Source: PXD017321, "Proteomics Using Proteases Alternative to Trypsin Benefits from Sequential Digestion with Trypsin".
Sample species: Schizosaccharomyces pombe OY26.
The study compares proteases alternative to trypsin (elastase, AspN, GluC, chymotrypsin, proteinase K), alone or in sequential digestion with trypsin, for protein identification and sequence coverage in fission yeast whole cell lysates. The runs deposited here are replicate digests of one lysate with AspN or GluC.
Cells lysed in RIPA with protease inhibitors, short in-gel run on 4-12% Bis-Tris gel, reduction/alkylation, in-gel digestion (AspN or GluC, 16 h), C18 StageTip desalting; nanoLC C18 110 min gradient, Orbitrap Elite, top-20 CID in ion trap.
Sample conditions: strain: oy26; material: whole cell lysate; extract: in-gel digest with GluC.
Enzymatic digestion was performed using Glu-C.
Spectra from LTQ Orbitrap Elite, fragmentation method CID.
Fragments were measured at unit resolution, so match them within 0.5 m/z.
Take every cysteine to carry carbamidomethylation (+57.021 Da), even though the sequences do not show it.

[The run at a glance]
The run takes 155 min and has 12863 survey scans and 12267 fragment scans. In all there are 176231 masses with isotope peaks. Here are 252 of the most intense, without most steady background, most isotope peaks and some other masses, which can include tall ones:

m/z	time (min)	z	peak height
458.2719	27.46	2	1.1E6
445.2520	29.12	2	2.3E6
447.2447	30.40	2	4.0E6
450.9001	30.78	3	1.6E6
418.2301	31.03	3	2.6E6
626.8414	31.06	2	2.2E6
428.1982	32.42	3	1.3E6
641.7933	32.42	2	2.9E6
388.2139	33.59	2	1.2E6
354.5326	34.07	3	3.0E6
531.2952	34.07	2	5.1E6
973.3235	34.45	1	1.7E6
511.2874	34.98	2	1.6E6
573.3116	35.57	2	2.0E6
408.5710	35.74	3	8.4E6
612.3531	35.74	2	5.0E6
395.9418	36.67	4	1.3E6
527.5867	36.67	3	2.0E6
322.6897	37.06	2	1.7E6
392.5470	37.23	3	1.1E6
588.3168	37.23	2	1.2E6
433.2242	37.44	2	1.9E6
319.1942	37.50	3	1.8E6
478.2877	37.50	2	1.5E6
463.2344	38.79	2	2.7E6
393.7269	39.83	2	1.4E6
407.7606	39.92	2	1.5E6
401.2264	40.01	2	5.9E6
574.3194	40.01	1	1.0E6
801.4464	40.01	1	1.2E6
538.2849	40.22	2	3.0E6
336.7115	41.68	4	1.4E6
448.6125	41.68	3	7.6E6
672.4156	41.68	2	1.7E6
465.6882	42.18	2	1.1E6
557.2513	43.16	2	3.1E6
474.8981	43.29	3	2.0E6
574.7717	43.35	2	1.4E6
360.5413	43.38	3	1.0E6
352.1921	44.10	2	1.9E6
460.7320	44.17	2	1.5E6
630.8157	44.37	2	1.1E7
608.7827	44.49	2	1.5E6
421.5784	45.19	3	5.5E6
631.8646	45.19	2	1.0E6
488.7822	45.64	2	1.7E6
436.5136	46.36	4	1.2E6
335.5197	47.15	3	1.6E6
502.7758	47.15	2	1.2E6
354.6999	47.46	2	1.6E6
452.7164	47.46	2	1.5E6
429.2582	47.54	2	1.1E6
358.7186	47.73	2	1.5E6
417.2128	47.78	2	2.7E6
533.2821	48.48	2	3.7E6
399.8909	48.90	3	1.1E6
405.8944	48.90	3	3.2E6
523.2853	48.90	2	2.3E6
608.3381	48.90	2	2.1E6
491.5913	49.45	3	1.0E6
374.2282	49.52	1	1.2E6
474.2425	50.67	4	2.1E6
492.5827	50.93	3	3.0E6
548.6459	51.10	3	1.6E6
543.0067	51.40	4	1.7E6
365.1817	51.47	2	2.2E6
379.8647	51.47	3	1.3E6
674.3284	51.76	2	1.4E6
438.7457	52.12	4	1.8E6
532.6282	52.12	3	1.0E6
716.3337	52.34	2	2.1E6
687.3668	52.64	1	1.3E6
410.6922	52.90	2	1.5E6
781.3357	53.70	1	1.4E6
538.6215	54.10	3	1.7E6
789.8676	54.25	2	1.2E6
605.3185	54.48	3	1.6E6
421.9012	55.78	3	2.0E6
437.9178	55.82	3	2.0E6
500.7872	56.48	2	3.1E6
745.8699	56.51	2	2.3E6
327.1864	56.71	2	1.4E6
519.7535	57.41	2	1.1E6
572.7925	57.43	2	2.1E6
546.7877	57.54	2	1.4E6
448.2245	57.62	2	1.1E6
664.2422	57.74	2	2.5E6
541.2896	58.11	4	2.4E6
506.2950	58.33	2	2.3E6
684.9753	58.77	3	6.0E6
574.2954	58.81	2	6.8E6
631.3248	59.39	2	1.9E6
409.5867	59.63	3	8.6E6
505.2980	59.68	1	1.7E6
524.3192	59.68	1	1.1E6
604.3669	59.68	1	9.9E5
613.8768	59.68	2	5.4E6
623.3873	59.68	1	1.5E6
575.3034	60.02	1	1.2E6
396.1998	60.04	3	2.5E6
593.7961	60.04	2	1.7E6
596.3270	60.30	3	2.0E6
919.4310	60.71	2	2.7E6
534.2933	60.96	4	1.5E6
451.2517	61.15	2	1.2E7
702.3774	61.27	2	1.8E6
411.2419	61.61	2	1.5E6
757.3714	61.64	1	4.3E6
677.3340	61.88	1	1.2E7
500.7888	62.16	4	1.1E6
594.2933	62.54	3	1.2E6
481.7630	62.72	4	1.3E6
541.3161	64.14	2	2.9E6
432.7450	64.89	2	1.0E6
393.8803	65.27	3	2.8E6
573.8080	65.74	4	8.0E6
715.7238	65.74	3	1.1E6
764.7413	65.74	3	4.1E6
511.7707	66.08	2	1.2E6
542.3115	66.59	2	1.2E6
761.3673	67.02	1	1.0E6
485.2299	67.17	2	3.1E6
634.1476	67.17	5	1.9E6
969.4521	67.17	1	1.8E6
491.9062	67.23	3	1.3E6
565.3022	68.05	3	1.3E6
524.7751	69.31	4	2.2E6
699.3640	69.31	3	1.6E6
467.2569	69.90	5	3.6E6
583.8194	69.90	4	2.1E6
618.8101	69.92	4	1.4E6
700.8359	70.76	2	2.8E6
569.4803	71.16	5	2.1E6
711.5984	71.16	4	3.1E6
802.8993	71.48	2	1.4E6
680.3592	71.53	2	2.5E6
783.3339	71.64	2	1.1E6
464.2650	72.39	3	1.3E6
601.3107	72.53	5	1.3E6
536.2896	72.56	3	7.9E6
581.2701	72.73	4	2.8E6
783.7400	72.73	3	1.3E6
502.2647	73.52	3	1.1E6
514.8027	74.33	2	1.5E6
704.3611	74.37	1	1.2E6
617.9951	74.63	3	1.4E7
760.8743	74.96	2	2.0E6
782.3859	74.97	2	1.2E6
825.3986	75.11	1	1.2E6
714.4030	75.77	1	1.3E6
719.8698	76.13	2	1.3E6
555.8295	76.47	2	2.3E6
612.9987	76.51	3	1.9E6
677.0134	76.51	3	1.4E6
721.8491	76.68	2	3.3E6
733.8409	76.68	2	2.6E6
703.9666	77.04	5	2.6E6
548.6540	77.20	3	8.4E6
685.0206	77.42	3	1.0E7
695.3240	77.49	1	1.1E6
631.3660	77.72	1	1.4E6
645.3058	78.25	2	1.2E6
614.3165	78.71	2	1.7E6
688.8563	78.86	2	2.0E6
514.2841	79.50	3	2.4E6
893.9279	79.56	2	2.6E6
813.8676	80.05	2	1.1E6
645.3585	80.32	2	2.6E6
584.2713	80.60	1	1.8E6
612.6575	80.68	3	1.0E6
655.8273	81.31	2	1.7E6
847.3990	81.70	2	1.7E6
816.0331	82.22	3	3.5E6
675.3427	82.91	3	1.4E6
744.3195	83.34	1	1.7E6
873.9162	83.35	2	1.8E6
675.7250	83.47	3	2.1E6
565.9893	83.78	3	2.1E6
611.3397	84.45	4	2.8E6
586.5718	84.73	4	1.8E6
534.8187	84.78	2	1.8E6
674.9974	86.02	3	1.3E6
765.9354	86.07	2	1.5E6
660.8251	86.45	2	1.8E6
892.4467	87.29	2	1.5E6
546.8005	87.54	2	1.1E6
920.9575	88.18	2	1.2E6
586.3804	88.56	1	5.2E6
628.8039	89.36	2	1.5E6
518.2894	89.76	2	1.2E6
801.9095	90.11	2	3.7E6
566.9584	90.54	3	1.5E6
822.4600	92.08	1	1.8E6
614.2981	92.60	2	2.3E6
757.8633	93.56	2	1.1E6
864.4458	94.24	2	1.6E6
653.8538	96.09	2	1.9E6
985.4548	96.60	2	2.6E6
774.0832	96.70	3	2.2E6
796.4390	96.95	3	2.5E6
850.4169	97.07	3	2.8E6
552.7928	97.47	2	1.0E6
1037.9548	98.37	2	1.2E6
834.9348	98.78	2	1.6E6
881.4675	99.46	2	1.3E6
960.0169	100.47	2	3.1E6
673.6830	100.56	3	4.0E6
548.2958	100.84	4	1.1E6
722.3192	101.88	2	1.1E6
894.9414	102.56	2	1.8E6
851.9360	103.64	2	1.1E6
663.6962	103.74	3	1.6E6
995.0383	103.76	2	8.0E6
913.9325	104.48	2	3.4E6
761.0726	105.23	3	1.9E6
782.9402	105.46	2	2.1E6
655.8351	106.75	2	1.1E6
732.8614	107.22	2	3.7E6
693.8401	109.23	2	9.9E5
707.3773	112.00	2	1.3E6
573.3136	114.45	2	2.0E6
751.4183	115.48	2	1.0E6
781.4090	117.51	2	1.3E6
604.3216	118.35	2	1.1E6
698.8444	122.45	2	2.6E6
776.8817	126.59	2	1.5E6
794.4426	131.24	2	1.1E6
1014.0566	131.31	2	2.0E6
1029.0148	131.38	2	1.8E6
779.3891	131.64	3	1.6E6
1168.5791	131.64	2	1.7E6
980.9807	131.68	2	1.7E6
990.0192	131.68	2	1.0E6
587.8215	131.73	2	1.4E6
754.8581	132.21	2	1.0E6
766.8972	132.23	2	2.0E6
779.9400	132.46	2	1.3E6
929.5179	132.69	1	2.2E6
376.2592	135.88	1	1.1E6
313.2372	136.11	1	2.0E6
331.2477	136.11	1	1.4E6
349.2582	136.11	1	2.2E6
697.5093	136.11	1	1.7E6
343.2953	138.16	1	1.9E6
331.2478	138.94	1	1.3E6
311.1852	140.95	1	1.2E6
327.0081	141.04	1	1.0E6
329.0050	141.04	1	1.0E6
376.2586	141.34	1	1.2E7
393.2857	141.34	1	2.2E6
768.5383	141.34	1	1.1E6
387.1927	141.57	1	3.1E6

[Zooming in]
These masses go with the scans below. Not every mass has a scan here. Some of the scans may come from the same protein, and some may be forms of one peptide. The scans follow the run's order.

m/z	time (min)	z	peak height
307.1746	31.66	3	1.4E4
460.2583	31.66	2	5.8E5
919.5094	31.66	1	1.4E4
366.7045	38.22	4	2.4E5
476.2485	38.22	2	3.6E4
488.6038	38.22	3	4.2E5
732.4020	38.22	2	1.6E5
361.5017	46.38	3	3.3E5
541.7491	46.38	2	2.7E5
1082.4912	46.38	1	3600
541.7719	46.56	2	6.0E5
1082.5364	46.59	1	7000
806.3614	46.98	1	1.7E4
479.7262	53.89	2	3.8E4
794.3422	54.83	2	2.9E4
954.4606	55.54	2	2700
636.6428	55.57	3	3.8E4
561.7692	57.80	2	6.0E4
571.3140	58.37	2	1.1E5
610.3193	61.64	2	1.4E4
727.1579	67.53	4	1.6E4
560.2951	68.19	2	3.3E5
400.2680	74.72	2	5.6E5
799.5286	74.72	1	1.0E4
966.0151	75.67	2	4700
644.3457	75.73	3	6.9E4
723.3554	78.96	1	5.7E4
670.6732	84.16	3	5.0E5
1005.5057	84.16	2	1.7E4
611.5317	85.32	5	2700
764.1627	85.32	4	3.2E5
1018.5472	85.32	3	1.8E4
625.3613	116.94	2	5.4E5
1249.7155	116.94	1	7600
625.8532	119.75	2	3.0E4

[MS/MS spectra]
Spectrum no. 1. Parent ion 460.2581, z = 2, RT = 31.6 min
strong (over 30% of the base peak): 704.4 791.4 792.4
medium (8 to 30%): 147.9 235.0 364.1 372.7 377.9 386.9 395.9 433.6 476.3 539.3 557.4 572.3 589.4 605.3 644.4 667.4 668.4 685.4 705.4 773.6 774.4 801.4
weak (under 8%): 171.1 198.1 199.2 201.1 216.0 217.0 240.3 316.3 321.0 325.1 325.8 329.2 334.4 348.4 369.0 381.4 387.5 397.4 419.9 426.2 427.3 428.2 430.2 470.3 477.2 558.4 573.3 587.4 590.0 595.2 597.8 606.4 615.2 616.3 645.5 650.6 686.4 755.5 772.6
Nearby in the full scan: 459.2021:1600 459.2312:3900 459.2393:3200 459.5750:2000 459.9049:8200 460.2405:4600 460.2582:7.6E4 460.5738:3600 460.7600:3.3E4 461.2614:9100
Possible sequences:
1) KSVEKLSE	99%
From: 10 kDa heat shock protein, mitochondrial (hsp10, O59804)
Fragment assignments:
- b2-H2O, 198.1
- b2-NH3, 199.2
- b2, 216.0
- y2-H2O, 217.0
- y2, 235.0
- b7 2+, 386.9
- b4-H2O, 426.2
- y4, 476.3
- y4 M+1, 477.2
- b5, 572.3
- b5 M+1, 573.3
- y5-H2O, 587.4
- y5, 605.3
- y5 M+1, 606.4
- b6-H2O, 667.4
- b6, 685.4
- y6, 704.4
- y6 M+1, 705.4
- b7-NH3, 755.5
- b7, 772.6
- y7, 791.4
- y7 M+1, 792.4

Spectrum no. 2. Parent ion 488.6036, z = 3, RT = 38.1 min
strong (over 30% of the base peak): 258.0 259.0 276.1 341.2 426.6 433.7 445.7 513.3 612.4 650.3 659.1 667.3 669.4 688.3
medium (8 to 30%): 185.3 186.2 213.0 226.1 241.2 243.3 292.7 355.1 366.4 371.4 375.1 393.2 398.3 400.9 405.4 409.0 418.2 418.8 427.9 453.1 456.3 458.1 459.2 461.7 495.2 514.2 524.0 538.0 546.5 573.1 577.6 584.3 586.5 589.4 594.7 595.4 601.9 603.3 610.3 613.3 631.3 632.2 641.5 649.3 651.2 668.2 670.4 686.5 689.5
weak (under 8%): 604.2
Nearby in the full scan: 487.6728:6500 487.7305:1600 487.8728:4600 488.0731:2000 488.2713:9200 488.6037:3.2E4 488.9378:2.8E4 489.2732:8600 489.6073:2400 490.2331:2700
Possible sequences:
1) GRVISVGKGGYNKE	99%
From: 10 kDa heat shock protein, mitochondrial (hsp10, O59804)
Fragment assignments:
- y2, 276.1
- y7 2+ or a4, 398.3
- y8 2+, 426.6
- b9 2+, 427.9
- b10 2+, 456.3
- b5-H2O, 495.2
- b5, 513.3
- b5 M+1, 514.2
- b11 2+, 538.0
- y5, 610.3
- b6, 612.4
- b6 M+1, 613.3
- b13 2+, 659.1
- y6, 667.3
- y6 M+1, 668.2
- b7, 669.4
- b7 M+1, 670.4

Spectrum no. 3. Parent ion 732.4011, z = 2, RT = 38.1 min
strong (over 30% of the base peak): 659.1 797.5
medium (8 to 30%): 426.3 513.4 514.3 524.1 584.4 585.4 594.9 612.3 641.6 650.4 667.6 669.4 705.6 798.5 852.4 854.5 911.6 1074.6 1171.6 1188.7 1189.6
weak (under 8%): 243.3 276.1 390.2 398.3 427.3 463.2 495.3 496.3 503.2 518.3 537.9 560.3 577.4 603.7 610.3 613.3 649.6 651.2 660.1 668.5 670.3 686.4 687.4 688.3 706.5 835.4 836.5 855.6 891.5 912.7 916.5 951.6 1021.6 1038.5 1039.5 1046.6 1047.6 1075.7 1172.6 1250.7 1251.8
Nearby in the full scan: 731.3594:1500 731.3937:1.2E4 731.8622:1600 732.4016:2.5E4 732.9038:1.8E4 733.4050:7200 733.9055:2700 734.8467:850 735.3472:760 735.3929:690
Same neutral mass as scan 2, at another charge and at about the same time. Shared peaks include scan 2's b5, b6, b7, b13 2+, y2 and y5.
Possible sequences:
1) GRVISVGKGGYNKE	99%
From: 10 kDa heat shock protein, mitochondrial (hsp10, O59804)
Fragment assignments:
- y2, 276.1
- y3, 390.2
- b4, 426.3
- b4 M+1, 427.3
- b5-H2O, 495.3
- b5-NH3, 496.3
- b5, 513.4
- a6, 584.4
- b12 2+, 594.9
- y5, 610.3
- b6, 612.3
- b6 M+1, 613.3
- b13 2+, 659.1
- b7, 669.4
- b7 M+1, 670.3
- b8, 797.5
- b8 M+1, 798.5
- y8-NH3, 835.4
- b9-H2O, 836.5
- y8, 852.4
- b9, 854.5
- b9 M+1, 855.6
- b10, 911.6
- b10 M+1, 912.7
- y9, 951.6
- y10, 1038.5
- y10 M+1, 1039.5
- a11, 1046.6
- b11, 1074.6
- b11 M+1, 1075.7
- b12-NH3, 1171.6
- b12-NH3 M+1, 1172.6
- b12, 1188.7
- b12 M+1, 1189.6
- y12, 1250.7
- y12 M+1, 1251.8

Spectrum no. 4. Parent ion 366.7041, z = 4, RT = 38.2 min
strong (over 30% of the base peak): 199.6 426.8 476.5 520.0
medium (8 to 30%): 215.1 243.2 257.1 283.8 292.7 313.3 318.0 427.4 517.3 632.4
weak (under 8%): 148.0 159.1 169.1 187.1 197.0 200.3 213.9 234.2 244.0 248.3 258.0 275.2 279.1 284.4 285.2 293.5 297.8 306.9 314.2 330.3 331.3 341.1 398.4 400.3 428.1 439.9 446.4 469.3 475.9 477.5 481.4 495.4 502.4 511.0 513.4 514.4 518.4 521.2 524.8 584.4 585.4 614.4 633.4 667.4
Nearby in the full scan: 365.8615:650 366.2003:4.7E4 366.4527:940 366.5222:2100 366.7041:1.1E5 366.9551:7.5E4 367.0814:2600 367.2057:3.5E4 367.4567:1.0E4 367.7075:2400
The same neutral mass as scan 2, in a different charge state and at about the same time. Shared peaks include scan 2's b5, b9 2+ and y8 2+.
Possible sequences:
1) GRVISVGKGGYNKE	99%
From: 10 kDa heat shock protein, mitochondrial (hsp10, O59804)
Fragment assignments:
- y1, 148.0
- b5 2+, 257.1
- b6 2+, 306.9
- b3, 313.3
- y9 3+, 318.0
- y8 2+, 426.8
- b9 2+, 428.1
- y9 2+, 476.5
- b5-H2O, 495.4
- b5, 513.4
- b5 M+1, 514.4
- y10 2+, 520.0

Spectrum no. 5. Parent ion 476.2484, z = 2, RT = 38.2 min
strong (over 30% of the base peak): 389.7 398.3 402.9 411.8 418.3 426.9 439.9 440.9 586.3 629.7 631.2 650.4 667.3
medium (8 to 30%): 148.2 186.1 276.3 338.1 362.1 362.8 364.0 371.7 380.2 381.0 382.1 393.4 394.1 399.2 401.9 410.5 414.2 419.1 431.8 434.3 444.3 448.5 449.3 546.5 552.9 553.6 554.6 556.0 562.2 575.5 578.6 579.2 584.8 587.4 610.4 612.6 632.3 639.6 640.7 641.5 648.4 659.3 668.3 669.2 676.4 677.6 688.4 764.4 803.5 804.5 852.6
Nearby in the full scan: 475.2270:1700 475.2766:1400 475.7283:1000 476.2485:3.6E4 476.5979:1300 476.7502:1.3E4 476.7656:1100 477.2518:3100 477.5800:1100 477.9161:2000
Against scan 3, this peptide measures about 512.31 Da lighter. The two peak together, so the shorter may have broken off the longer in the ion source. Shared peaks include scan 3's y2, y5 and y8. Shifted by that mass, divided by the ion's charge: that scan's b11 to 562.2 (b6 here), b12 to 676.4 (b7 here), b13 2+ to 402.9 (b8 2+ here).
Possible sequences:
1) VGKGGYNKE	99%
From: 10 kDa heat shock protein, mitochondrial (hsp10, O59804)
Fragment assignments:
- y1, 148.2
- y2, 276.3
- b5-NH3, 382.1
- y7 2+, 398.3
- b8 2+, 402.9
- y8 2+, 426.9
- b6, 562.2
- y5, 610.4
- b7-NH3, 659.3
- y6, 667.3
- y6 M+1, 668.3
- b7, 676.4
- b8, 804.5
- y8, 852.6

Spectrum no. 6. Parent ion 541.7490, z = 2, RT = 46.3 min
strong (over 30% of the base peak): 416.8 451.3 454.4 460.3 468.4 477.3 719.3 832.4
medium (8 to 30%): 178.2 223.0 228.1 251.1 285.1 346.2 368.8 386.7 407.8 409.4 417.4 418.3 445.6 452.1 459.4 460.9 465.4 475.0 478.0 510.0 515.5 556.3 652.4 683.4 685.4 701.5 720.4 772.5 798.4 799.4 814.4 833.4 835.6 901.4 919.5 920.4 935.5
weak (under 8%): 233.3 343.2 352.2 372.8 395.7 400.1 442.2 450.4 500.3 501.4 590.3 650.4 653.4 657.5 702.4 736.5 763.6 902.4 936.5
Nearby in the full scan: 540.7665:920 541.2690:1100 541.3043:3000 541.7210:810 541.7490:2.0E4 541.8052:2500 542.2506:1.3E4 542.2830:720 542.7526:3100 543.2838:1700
Possible sequences:
1) YSLYRDHE	99%
From: 10 kDa heat shock protein, mitochondrial (hsp10, O59804)
Fragment assignments:
- b2-H2O, 233.3
- b2, 251.1
- y2, 285.1
- b3-H2O, 346.2
- y3, 400.1
- y6 2+, 416.8
- y7-H2O 2+, 451.3
- y7 2+, 460.3
- b7 2+, 468.4
- y4, 556.3
- b5, 683.4
- y5, 719.3
- y5 M+1, 720.4
- b6, 798.4
- b6 M+1, 799.4
- y6-H2O, 814.4
- y6, 832.4
- y6 M+1, 833.4
- y7-H2O, 901.4
- y7, 919.5
- y7 M+1, 920.4
- b7, 935.5
- b7 M+1, 936.5

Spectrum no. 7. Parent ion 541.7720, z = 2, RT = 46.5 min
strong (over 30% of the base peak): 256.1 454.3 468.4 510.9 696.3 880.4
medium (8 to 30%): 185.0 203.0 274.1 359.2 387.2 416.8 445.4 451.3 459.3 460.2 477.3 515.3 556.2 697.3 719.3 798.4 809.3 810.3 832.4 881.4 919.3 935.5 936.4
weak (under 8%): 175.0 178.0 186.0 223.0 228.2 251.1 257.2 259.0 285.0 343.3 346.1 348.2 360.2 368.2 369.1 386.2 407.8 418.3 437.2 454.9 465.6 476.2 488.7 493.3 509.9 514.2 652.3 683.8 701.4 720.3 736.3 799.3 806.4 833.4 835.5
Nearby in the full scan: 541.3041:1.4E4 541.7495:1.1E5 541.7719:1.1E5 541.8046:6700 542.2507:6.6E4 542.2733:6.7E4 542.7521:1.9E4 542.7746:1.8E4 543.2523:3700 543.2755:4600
Possible sequences:
1) TTAIYGKAEE	99%
From: Nascent polypeptide-associated complex subunit beta (btf3, Q92371)
Fragment assignments:
- a2, 175.0
- b2-H2O, 185.0
- b2, 203.0
- b3-H2O, 256.1
- y2-H2O, 259.0
- b3, 274.1
- y3, 348.2
- a4, 359.2
- b4-H2O, 369.1
- b4, 387.2
- b9 2+, 468.4
- y4, 476.2
- y5-H2O, 515.3
- y6, 696.3
- y6 M+1, 697.3
- b8, 806.4
- y7, 809.3
- y7 M+1, 810.3
- y8, 880.4
- y8 M+1, 881.4
- b9, 935.5
- b9 M+1, 936.4

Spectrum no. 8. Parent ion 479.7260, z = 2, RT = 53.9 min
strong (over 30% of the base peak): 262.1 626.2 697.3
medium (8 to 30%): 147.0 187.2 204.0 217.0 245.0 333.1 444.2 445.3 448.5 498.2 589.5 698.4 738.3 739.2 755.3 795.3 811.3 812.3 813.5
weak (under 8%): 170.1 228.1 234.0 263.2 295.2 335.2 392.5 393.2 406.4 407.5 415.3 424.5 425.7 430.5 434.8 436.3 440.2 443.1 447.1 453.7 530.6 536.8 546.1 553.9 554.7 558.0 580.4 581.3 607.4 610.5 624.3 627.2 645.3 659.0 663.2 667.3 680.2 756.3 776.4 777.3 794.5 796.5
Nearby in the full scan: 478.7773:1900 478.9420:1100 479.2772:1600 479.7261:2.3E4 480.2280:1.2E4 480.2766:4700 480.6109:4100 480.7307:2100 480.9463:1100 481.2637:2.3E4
Possible sequences:
1) FNAKYMGQ	99%
From: Mitochondrial import inner membrane translocase subunit tim9 (tim9, Q9P7K0)
Fragment assignments:
- y1, 147.0
- y2, 204.0
- a2, 234.0
- b2-NH3, 245.0
- b2, 262.1
- b3, 333.1
- y3, 335.2
- b4-H2O, 443.1
- b4-NH3, 444.2
- y4, 498.2
- b5, 624.3
- y5, 626.2
- y5 M+1, 627.2
- y6, 697.3
- y6 M+1, 698.4
- b6-NH3, 738.3
- b6-NH3 M+1, 739.2
- b6, 755.3
- b6 M+1, 756.3
- b7-NH3, 795.3
- b7-NH3 M+1, 796.5
- y7, 811.3
- b7, 812.3
- b7 M+1, 813.5

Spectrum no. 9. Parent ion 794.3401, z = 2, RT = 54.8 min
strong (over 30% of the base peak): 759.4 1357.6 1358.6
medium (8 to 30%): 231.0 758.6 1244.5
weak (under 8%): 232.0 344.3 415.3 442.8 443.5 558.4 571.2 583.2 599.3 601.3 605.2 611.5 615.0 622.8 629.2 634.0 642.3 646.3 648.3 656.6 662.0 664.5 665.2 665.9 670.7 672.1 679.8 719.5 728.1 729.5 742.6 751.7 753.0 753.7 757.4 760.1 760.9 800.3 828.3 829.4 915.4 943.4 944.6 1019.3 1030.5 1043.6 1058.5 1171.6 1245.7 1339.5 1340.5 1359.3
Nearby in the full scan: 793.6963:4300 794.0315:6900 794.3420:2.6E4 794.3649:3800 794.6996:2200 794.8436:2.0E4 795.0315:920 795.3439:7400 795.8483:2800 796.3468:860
Possible sequences:
1) GEKGADAQADDGEIPD	99%
From: Nascent polypeptide-associated complex subunit beta (btf3, Q92371)
Fragment assignments:
- y2, 231.0
- b5, 443.5
- a7, 601.3
- b7, 629.2
- b8, 757.4
- b10, 943.4
- b10 M+1, 944.6
- b11, 1058.5
- b13, 1244.5
- b13 M+1, 1245.7
- b14-H2O, 1339.5
- b14, 1357.6
- b14 M+1, 1358.6

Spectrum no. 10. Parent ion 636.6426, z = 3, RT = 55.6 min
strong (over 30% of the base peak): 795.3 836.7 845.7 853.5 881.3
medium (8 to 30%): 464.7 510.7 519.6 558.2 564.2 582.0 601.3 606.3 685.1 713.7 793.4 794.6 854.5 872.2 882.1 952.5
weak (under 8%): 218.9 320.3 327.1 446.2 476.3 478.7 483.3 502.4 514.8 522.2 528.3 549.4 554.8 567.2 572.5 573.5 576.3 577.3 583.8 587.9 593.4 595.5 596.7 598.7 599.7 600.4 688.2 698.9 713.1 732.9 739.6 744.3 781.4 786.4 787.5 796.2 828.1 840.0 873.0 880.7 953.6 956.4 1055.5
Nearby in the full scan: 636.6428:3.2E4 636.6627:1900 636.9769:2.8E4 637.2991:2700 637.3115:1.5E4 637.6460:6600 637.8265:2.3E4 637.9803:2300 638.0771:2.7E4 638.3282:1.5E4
Possible sequences:
1) GKGTSAQYYVNKAGYTAE	99%
From: Probable secreted beta-glucosidase PSU1 (psu1, Q9UR09)
Fragment assignments:
- y4, 483.3
- b6, 502.4
- b10 2+, 528.3
- b16 3+, 564.2
- b13 2+, 685.1
- b14 2+, 713.7
- b8, 793.4
- b15 2+, 795.3
- b16-H2O 2+, 836.7
- b16 2+, 845.7
- y8, 853.5
- y8 M+1, 854.5
- b17-H2O 2+, 872.2
- b17 2+, 881.3
- y9, 952.5
- y9 M+1, 953.6
- b9, 956.4
- b10, 1055.5

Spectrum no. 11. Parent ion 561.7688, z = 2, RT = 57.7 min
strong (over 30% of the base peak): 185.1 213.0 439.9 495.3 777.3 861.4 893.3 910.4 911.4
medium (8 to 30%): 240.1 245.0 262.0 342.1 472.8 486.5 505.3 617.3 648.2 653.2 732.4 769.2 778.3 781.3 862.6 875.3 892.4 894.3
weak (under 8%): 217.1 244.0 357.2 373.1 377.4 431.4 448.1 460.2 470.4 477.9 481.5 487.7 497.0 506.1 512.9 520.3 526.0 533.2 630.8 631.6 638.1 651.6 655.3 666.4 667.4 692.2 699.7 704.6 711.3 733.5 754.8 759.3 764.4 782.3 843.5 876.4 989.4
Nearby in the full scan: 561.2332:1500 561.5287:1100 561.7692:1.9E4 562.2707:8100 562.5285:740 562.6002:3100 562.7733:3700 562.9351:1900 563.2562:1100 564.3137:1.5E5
Possible sequences:
1) LVEKFDEQD	99%
From: Nascent polypeptide-associated complex subunit beta (btf3, Q92371)
Fragment assignments:
- a2, 185.1
- b2, 213.0
- y2-H2O, 244.0
- y2-NH3, 245.0
- y2, 262.0
- b3, 342.1
- y3-H2O, 373.1
- b4, 470.4
- b8 2+, 495.3
- y8 2+, 505.3
- b5, 617.3
- y5, 653.2
- b6, 732.4
- b6 M+1, 733.5
- y6, 781.3
- y6 M+1, 782.3
- b7-H2O, 843.5
- b7, 861.4
- b7 M+1, 862.6
- y7-H2O, 892.4
- y7-NH3, 893.3
- y7-NH3 M+1, 894.3
- y7, 910.4
- y7 M+1, 911.4
- b8, 989.4

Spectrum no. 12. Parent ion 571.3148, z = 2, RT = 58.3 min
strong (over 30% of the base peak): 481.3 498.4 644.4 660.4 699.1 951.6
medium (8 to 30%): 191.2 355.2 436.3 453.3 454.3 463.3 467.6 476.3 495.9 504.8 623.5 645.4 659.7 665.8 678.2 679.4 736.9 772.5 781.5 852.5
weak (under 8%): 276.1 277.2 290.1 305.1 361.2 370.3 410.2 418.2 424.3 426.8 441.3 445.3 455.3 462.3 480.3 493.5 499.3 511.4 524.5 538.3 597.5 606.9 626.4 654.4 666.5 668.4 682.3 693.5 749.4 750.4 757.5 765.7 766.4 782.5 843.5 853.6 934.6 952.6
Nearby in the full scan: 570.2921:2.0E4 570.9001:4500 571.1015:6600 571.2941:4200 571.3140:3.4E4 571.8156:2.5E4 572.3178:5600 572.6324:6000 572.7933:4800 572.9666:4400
Possible sequences:
1) GKLAQPSVAVGD	99%
From: 10 kDa heat shock protein, mitochondrial (hsp10, O59804)
Fragment assignments:
- y2, 191.2
- y3, 290.1
- y4, 361.2
- b4, 370.3
- b10 2+, 476.3
- b5-H2O, 480.3
- b5-NH3, 481.3
- b5, 498.4
- b5 M+1, 499.3
- y7-H2O, 626.4
- y7, 644.4
- y7 M+1, 645.4
- y8, 772.5
- b8, 781.5
- b8 M+1, 782.5
- y9, 843.5
- b9, 852.5
- b9 M+1, 853.6
- b10-NH3, 934.6
- b10, 951.6
- b10 M+1, 952.6

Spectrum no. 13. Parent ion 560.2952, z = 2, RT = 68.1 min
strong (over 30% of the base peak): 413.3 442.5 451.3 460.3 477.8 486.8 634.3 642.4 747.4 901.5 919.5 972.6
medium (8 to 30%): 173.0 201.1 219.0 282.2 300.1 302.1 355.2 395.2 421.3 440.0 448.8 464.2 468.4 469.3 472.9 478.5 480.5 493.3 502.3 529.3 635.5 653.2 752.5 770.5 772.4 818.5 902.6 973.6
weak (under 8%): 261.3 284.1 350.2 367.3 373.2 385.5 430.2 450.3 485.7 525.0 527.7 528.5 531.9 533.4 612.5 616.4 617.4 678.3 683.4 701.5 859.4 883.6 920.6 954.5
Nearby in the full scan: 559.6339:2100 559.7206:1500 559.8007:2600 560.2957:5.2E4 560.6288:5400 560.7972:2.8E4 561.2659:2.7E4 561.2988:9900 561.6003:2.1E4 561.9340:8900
Possible sequences:
1) SLTALRQMAE	99%
From: Nascent polypeptide-associated complex subunit beta (btf3, Q92371)
Fragment assignments:
- b2, 201.1
- y2, 219.0
- b3-H2O, 284.1
- b3, 302.1
- y3, 350.2
- b4-H2O, 355.2
- b4, 373.2
- b8 2+ or y8-H2O 2+, 451.3
- y8 2+, 460.3
- b9 2+, 486.8
- y5-H2O, 616.4
- y5, 634.3
- y5 M+1, 635.5
- b6, 642.4
- y6, 747.4
- b7-H2O, 752.5
- b7, 770.5
- y7, 818.5
- b8-H2O, 883.6
- b8, 901.5
- b8 M+1, 902.6
- y8, 919.5
- y8 M+1, 920.6
- b9-H2O, 954.5
- b9, 972.6
- b9 M+1, 973.6

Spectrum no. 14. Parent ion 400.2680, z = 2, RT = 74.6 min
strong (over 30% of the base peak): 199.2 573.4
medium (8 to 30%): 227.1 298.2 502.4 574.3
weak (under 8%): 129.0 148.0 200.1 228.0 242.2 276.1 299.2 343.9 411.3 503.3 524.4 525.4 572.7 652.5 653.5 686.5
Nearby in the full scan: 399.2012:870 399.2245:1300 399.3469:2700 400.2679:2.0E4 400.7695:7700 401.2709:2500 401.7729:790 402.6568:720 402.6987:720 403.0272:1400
Possible sequences:
1) LLAIIKE	99%
From: 10 kDa heat shock protein, mitochondrial (hsp10, O59804)
Fragment assignments:
- y1, 148.0
- a2, 199.2
- b2, 227.1
- y2, 276.1
- b3, 298.2
- b4, 411.3
- y4, 502.4
- y4 M+1, 503.3
- b5, 524.4
- b5 M+1, 525.4
- y5, 573.4
- y5 M+1, 574.3
- b6, 652.5
- b6 M+1, 653.5
- y6, 686.5

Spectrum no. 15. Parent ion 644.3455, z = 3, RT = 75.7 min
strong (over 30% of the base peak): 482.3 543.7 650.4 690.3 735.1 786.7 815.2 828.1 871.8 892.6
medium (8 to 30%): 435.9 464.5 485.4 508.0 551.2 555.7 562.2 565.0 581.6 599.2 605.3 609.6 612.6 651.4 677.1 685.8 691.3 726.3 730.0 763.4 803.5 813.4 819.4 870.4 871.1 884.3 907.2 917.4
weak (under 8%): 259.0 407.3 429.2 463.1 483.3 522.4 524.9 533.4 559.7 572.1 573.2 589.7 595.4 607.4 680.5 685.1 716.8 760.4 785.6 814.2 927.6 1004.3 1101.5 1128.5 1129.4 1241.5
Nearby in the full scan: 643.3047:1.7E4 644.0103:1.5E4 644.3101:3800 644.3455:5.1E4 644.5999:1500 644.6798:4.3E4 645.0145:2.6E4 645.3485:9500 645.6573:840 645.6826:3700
Possible sequences:
1) RVLLPAYGGSNIKVGEEE	99%
From: 10 kDa heat shock protein, mitochondrial (hsp10, O59804)
Fragment assignments:
- y2-H2O, 259.0
- b7 2+, 407.3
- b8 2+, 435.9
- y4, 463.1
- b9 2+, 464.5
- b4, 482.3
- b4 M+1, 483.3
- b10 2+, 508.0
- y10-H2O 2+, 522.4
- b11-H2O 2+, 555.7
- y11 2+, 559.7
- y5, 562.2
- b11 2+, 565.0
- b6, 650.4
- b6 M+1, 651.4
- y13 2+ or b13-NH3 2+, 677.1
- b13 2+, 685.8
- y6, 690.3
- y6 M+1, 691.3
- b14 2+, 735.1
- b15 2+, 763.4
- y7, 803.5
- b7, 813.4
- b16-NH3 2+ or b16-H2O 2+, 819.4
- b16 2+, 828.1
- b8, 870.4
- b17 2+, 892.6
- y8, 917.4
- b9, 927.6
- y9, 1004.3
- y11-NH3, 1101.5
- b11, 1128.5
- b11 M+1, 1129.4
- b12, 1241.5

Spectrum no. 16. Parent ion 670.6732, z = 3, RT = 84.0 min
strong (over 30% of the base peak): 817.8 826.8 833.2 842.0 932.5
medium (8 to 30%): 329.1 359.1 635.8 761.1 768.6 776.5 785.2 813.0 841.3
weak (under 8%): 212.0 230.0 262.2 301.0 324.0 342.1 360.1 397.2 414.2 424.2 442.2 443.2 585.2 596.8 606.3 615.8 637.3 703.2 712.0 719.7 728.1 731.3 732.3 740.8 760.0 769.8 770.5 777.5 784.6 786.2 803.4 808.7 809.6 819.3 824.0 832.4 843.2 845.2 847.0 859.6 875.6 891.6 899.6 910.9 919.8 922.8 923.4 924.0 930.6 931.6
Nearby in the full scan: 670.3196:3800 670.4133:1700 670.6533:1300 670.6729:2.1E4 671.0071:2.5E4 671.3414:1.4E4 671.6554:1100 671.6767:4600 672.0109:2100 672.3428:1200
Possible sequences:
1) DGGVINFRAPTVHSSLPNE	99%
From: Nascent polypeptide-associated complex subunit beta (btf3, Q92371)
Fragment assignments:
- b3, 230.0
- y2, 262.2
- b4, 329.1
- y3, 359.1
- y3 M+1, 360.1
- b5-H2O, 424.2
- b5, 442.2
- b7, 703.2
- b15-H2O 2+, 761.1
- y14 2+, 785.2
- b16-H2O 2+ or b16-NH3 2+, 817.8
- b16 2+, 826.8
- y15 2+ or b8-H2O, 841.3

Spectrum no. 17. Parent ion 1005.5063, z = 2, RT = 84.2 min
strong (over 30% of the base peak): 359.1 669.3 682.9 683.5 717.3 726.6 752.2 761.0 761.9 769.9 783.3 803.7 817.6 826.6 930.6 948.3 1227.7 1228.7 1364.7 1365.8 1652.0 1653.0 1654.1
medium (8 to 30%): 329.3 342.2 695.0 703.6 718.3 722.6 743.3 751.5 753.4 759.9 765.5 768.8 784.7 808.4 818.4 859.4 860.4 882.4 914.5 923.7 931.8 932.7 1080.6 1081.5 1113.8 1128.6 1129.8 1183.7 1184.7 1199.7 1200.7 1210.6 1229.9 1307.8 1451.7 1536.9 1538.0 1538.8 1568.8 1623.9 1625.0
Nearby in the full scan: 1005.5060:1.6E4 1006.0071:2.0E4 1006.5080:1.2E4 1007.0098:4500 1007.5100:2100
The same neutral mass as scan 16, at another charge and at about the same time. The peaks in common include scan 16's b4, b16 2+ and y3.
Possible sequences:
1) DGGVINFRAPTVHSSLPNE	99%
From: Nascent polypeptide-associated complex subunit beta (btf3, Q92371)
Fragment assignments:
- b4, 329.3
- y3-NH3, 342.2
- y3, 359.1
- b13 2+, 682.9
- b14 2+, 726.6
- y7-H2O, 765.5
- b15 2+, 769.9
- y7, 783.3
- b16 2+, 826.6
- b8, 859.4
- b8 M+1, 860.4
- y8, 882.4
- b9, 930.6
- b9 M+1, 931.8
- y18 2+, 948.3
- y10, 1080.6
- b11, 1128.6
- b11 M+1, 1129.8
- a12, 1199.7
- b12-NH3, 1210.6
- b12, 1227.7
- b12 M+1, 1228.7
- y12, 1307.8
- b13, 1364.7
- b13 M+1, 1365.8
- b14, 1451.7
- b15, 1538.8
- y14, 1568.8
- a16, 1623.9
- b16, 1652.0
- b16 M+1, 1653.0

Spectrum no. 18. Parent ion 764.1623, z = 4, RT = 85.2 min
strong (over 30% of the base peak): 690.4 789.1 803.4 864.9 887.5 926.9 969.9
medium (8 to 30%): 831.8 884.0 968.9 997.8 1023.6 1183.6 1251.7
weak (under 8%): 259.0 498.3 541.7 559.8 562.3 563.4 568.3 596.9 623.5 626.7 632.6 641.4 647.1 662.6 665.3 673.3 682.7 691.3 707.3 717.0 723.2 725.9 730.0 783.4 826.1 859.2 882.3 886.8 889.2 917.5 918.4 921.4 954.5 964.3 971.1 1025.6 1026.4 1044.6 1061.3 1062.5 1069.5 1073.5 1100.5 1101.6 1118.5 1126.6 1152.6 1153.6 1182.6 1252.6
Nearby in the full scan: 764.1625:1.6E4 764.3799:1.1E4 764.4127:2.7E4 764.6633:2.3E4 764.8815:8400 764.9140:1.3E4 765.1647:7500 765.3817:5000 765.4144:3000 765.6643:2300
Compared with scan 15, this peptide measures about 1122.61 Da heavier. The peaks in common include scan 15's y6, y7 and y8. Shifted by that mass, divided by the ion's charge: scan 15's b7 2+ to 968.9 (b19 2+ here), b9 2+ to 1025.6 (b21 2+ here).
Possible sequences:
1) GKLAQPSVAVGDRVLLPAYGGSNIKVGEEE	99%
From: 10 kDa heat shock protein, mitochondrial (hsp10, O59804)
Fragment assignments:
- b5, 498.3
- y6, 690.4
- y6 M+1, 691.3
- b24 3+, 789.1
- y7, 803.4
- b25 3+, 831.8
- b26 3+, 864.9
- b27 3+, 884.0
- b18 2+, 887.5
- y8, 917.5
- y8 M+1, 918.4
- b28 3+, 926.9
- b19 2+, 968.9
- b29 3+, 969.9
- y19 2+, 1023.6
- b21 2+, 1025.6
- y11, 1118.5
- a13, 1251.7

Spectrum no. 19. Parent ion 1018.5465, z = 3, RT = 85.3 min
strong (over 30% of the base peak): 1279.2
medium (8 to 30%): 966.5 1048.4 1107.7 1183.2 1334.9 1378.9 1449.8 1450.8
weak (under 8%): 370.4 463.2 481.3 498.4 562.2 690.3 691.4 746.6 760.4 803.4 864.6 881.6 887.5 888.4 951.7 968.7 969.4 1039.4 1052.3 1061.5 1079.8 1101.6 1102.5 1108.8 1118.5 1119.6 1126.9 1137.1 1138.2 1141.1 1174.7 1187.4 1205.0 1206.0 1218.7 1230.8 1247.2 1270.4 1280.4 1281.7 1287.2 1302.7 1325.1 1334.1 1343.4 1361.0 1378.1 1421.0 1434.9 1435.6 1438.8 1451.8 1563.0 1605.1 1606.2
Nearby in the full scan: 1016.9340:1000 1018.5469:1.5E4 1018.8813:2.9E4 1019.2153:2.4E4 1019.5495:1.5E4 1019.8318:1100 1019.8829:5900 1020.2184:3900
Same neutral mass as scan 18, at another charge and at about the same time. The peaks in common include that scan's b19 2+, y6, y7 and y11.
Possible sequences:
1) GKLAQPSVAVGDRVLLPAYGGSNIKVGEEE	99%
From: 10 kDa heat shock protein, mitochondrial (hsp10, O59804)
Fragment assignments:
- y4, 463.2
- b5-NH3, 481.3
- y6, 690.3
- y6 M+1, 691.4
- y7, 803.4
- y18 2+, 966.5
- b19 2+, 968.7
- y20 2+, 1052.3
- y11, 1118.5
- y11 M+1, 1119.6
- y12, 1281.7
- y27 2+, 1378.1
- b14, 1378.9
- y28 2+, 1434.9
- y14, 1449.8
- y14 M+1, 1450.8
- b16, 1605.1
- b16 M+1, 1606.2

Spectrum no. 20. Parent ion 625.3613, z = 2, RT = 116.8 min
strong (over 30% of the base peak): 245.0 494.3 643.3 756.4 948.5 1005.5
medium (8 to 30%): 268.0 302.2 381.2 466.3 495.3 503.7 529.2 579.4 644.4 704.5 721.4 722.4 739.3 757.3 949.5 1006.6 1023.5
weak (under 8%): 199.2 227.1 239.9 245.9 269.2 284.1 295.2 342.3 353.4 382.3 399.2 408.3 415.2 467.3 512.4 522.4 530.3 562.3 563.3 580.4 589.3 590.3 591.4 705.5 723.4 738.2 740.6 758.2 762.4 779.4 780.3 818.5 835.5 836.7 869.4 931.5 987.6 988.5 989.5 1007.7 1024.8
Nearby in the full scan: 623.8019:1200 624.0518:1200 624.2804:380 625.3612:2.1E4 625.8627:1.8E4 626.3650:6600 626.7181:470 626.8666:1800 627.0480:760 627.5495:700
Possible sequences:
1) ILPGILNNLGPE	99%
From: Nascent polypeptide-associated complex subunit beta (btf3, Q92371)
Fragment assignments:
- a2, 199.2
- y2, 245.0
- y3-H2O, 284.1
- y3, 302.2
- b4, 381.2
- b4 M+1, 382.3
- y4, 415.2
- a5, 466.3
- b5, 494.3
- b5 M+1, 495.3
- y5, 529.2
- y5 M+1, 530.3
- a6, 579.4
- b6-H2O, 589.3
- b6-H2O M+1, 590.3
- y6, 643.3
- y6 M+1, 644.4
- b7-NH3, 704.5
- b7-NH3 M+1, 705.5
- b7, 721.4
- b7 M+1, 722.4
- y7-H2O, 738.2
- y7-NH3, 739.3
- y7, 756.4
- y7 M+1, 757.3
- b8-NH3, 818.5
- b8, 835.5
- b8 M+1, 836.7
- y8, 869.4
- b9-NH3, 931.5
- b9, 948.5
- b9 M+1, 949.5
- b10-H2O, 987.6
- b10-NH3, 988.5
- b10-NH3 M+1, 989.5
- b10, 1005.5
- b10 M+1, 1006.6
- y10, 1023.5

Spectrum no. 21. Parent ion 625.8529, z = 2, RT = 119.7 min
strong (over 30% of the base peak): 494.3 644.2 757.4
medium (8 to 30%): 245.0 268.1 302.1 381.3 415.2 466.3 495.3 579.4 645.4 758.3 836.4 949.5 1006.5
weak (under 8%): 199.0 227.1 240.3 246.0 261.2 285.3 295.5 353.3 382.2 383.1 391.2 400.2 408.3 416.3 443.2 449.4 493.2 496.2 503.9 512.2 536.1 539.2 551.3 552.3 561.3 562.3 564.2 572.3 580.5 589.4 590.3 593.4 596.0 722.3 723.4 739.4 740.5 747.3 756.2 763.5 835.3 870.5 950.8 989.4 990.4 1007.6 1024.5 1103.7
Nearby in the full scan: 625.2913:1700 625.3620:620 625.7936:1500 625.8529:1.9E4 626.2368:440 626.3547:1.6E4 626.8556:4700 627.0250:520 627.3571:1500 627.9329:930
Against scan 20, this peptide measures about 0.98 Da heavier. Shared peaks include that scan's b4, b5, y2, y3 and y4.
Possible sequences:
1) ILPGILN(+0.98)NLGPE	80%
2) ILPGILNN(+0.98)LGPE	20%
From: Nascent polypeptide-associated complex subunit beta (btf3, Q92371)
Fragment assignments (first sequence):
- b2, 227.1
- y2, 245.0
- y3, 302.1
- a4, 353.3
- b4, 381.3
- b4 M+1, 382.2
- y4, 415.2
- y4 M+1, 416.3
- a5, 466.3
- b5, 494.3
- b5 M+1, 495.3
- y5-NH3, 512.2
- a6, 579.4
- b6-H2O, 589.4
- y6, 644.2
- y6 M+1, 645.4
- b7, 722.3
- y7-H2O, 739.4
- y7, 757.4
- y7 M+1, 758.3
- b8, 836.4
- y8, 870.5
- b9, 949.5
- b10-NH3, 989.4
- b10-NH3 M+1, 990.4
- b10, 1006.5
- b10 M+1, 1007.6
- y10, 1024.5
- b11, 1103.7

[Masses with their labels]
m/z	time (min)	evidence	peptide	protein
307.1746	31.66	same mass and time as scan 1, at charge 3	KSVEKLSE	hsp10
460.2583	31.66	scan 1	KSVEKLSE	hsp10
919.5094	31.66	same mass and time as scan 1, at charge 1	KSVEKLSE	hsp10
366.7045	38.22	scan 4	GRVISVGKGGYNKE	hsp10
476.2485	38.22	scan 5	VGKGGYNKE	hsp10
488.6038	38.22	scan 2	GRVISVGKGGYNKE	hsp10
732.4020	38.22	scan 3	GRVISVGKGGYNKE	hsp10
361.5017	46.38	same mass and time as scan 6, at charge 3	YSLYRDHE	hsp10
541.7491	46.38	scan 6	YSLYRDHE	hsp10
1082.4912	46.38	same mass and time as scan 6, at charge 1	YSLYRDHE	hsp10
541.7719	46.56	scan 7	TTAIYGKAEE	btf3
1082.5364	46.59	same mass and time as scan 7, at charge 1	TTAIYGKAEE	btf3
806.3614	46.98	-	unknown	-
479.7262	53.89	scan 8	FNAKYMGQ	tim9
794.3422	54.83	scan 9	GEKGADAQADDGEIPD	btf3
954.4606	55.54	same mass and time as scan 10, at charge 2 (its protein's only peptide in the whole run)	GKGTSAQYYVNKAGYTAE	psu1 (rests on one peptide)
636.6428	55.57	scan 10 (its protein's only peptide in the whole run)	GKGTSAQYYVNKAGYTAE	psu1 (rests on one peptide)
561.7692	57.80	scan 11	LVEKFDEQD	btf3
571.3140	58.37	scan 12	GKLAQPSVAVGD	hsp10
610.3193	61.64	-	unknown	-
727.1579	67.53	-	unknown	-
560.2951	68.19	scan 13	SLTALRQMAE	btf3
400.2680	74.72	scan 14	LLAIIKE	hsp10
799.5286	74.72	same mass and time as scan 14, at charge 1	LLAIIKE	hsp10
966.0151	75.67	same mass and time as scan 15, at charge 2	RVLLPAYGGSNIKVGEEE	hsp10
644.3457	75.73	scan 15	RVLLPAYGGSNIKVGEEE	hsp10
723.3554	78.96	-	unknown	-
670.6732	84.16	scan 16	DGGVINFRAPTVHSSLPNE	btf3
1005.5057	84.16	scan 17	DGGVINFRAPTVHSSLPNE	btf3
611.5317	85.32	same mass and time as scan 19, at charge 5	GKLAQPSVAVGDRVLLPAYGGSNIKVGEEE	hsp10
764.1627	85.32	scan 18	GKLAQPSVAVGDRVLLPAYGGSNIKVGEEE	hsp10
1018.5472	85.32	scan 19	GKLAQPSVAVGDRVLLPAYGGSNIKVGEEE	hsp10
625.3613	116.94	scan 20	ILPGILNNLGPE	btf3
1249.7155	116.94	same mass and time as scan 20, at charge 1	ILPGILNNLGPE	btf3
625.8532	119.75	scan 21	ILPGILN(+0.98)NLGPE (site uncertain)	btf3

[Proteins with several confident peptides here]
- Scans 1, 2, 3, 4, 5, 6, 12, 14, 15, 18 and 19: 8 peptides of 10 kDa heat shock protein, mitochondrial (hsp10, O59804). These scans cover residues 38-104 of its 104 residues.
- Scans 7, 9, 11, 13, 16, 17, 20 and 21: 6 peptides of Nascent polypeptide-associated complex subunit beta (btf3, Q92371). These scans cover residues 65-93, 99-120 and 127-151 of its 151 residues.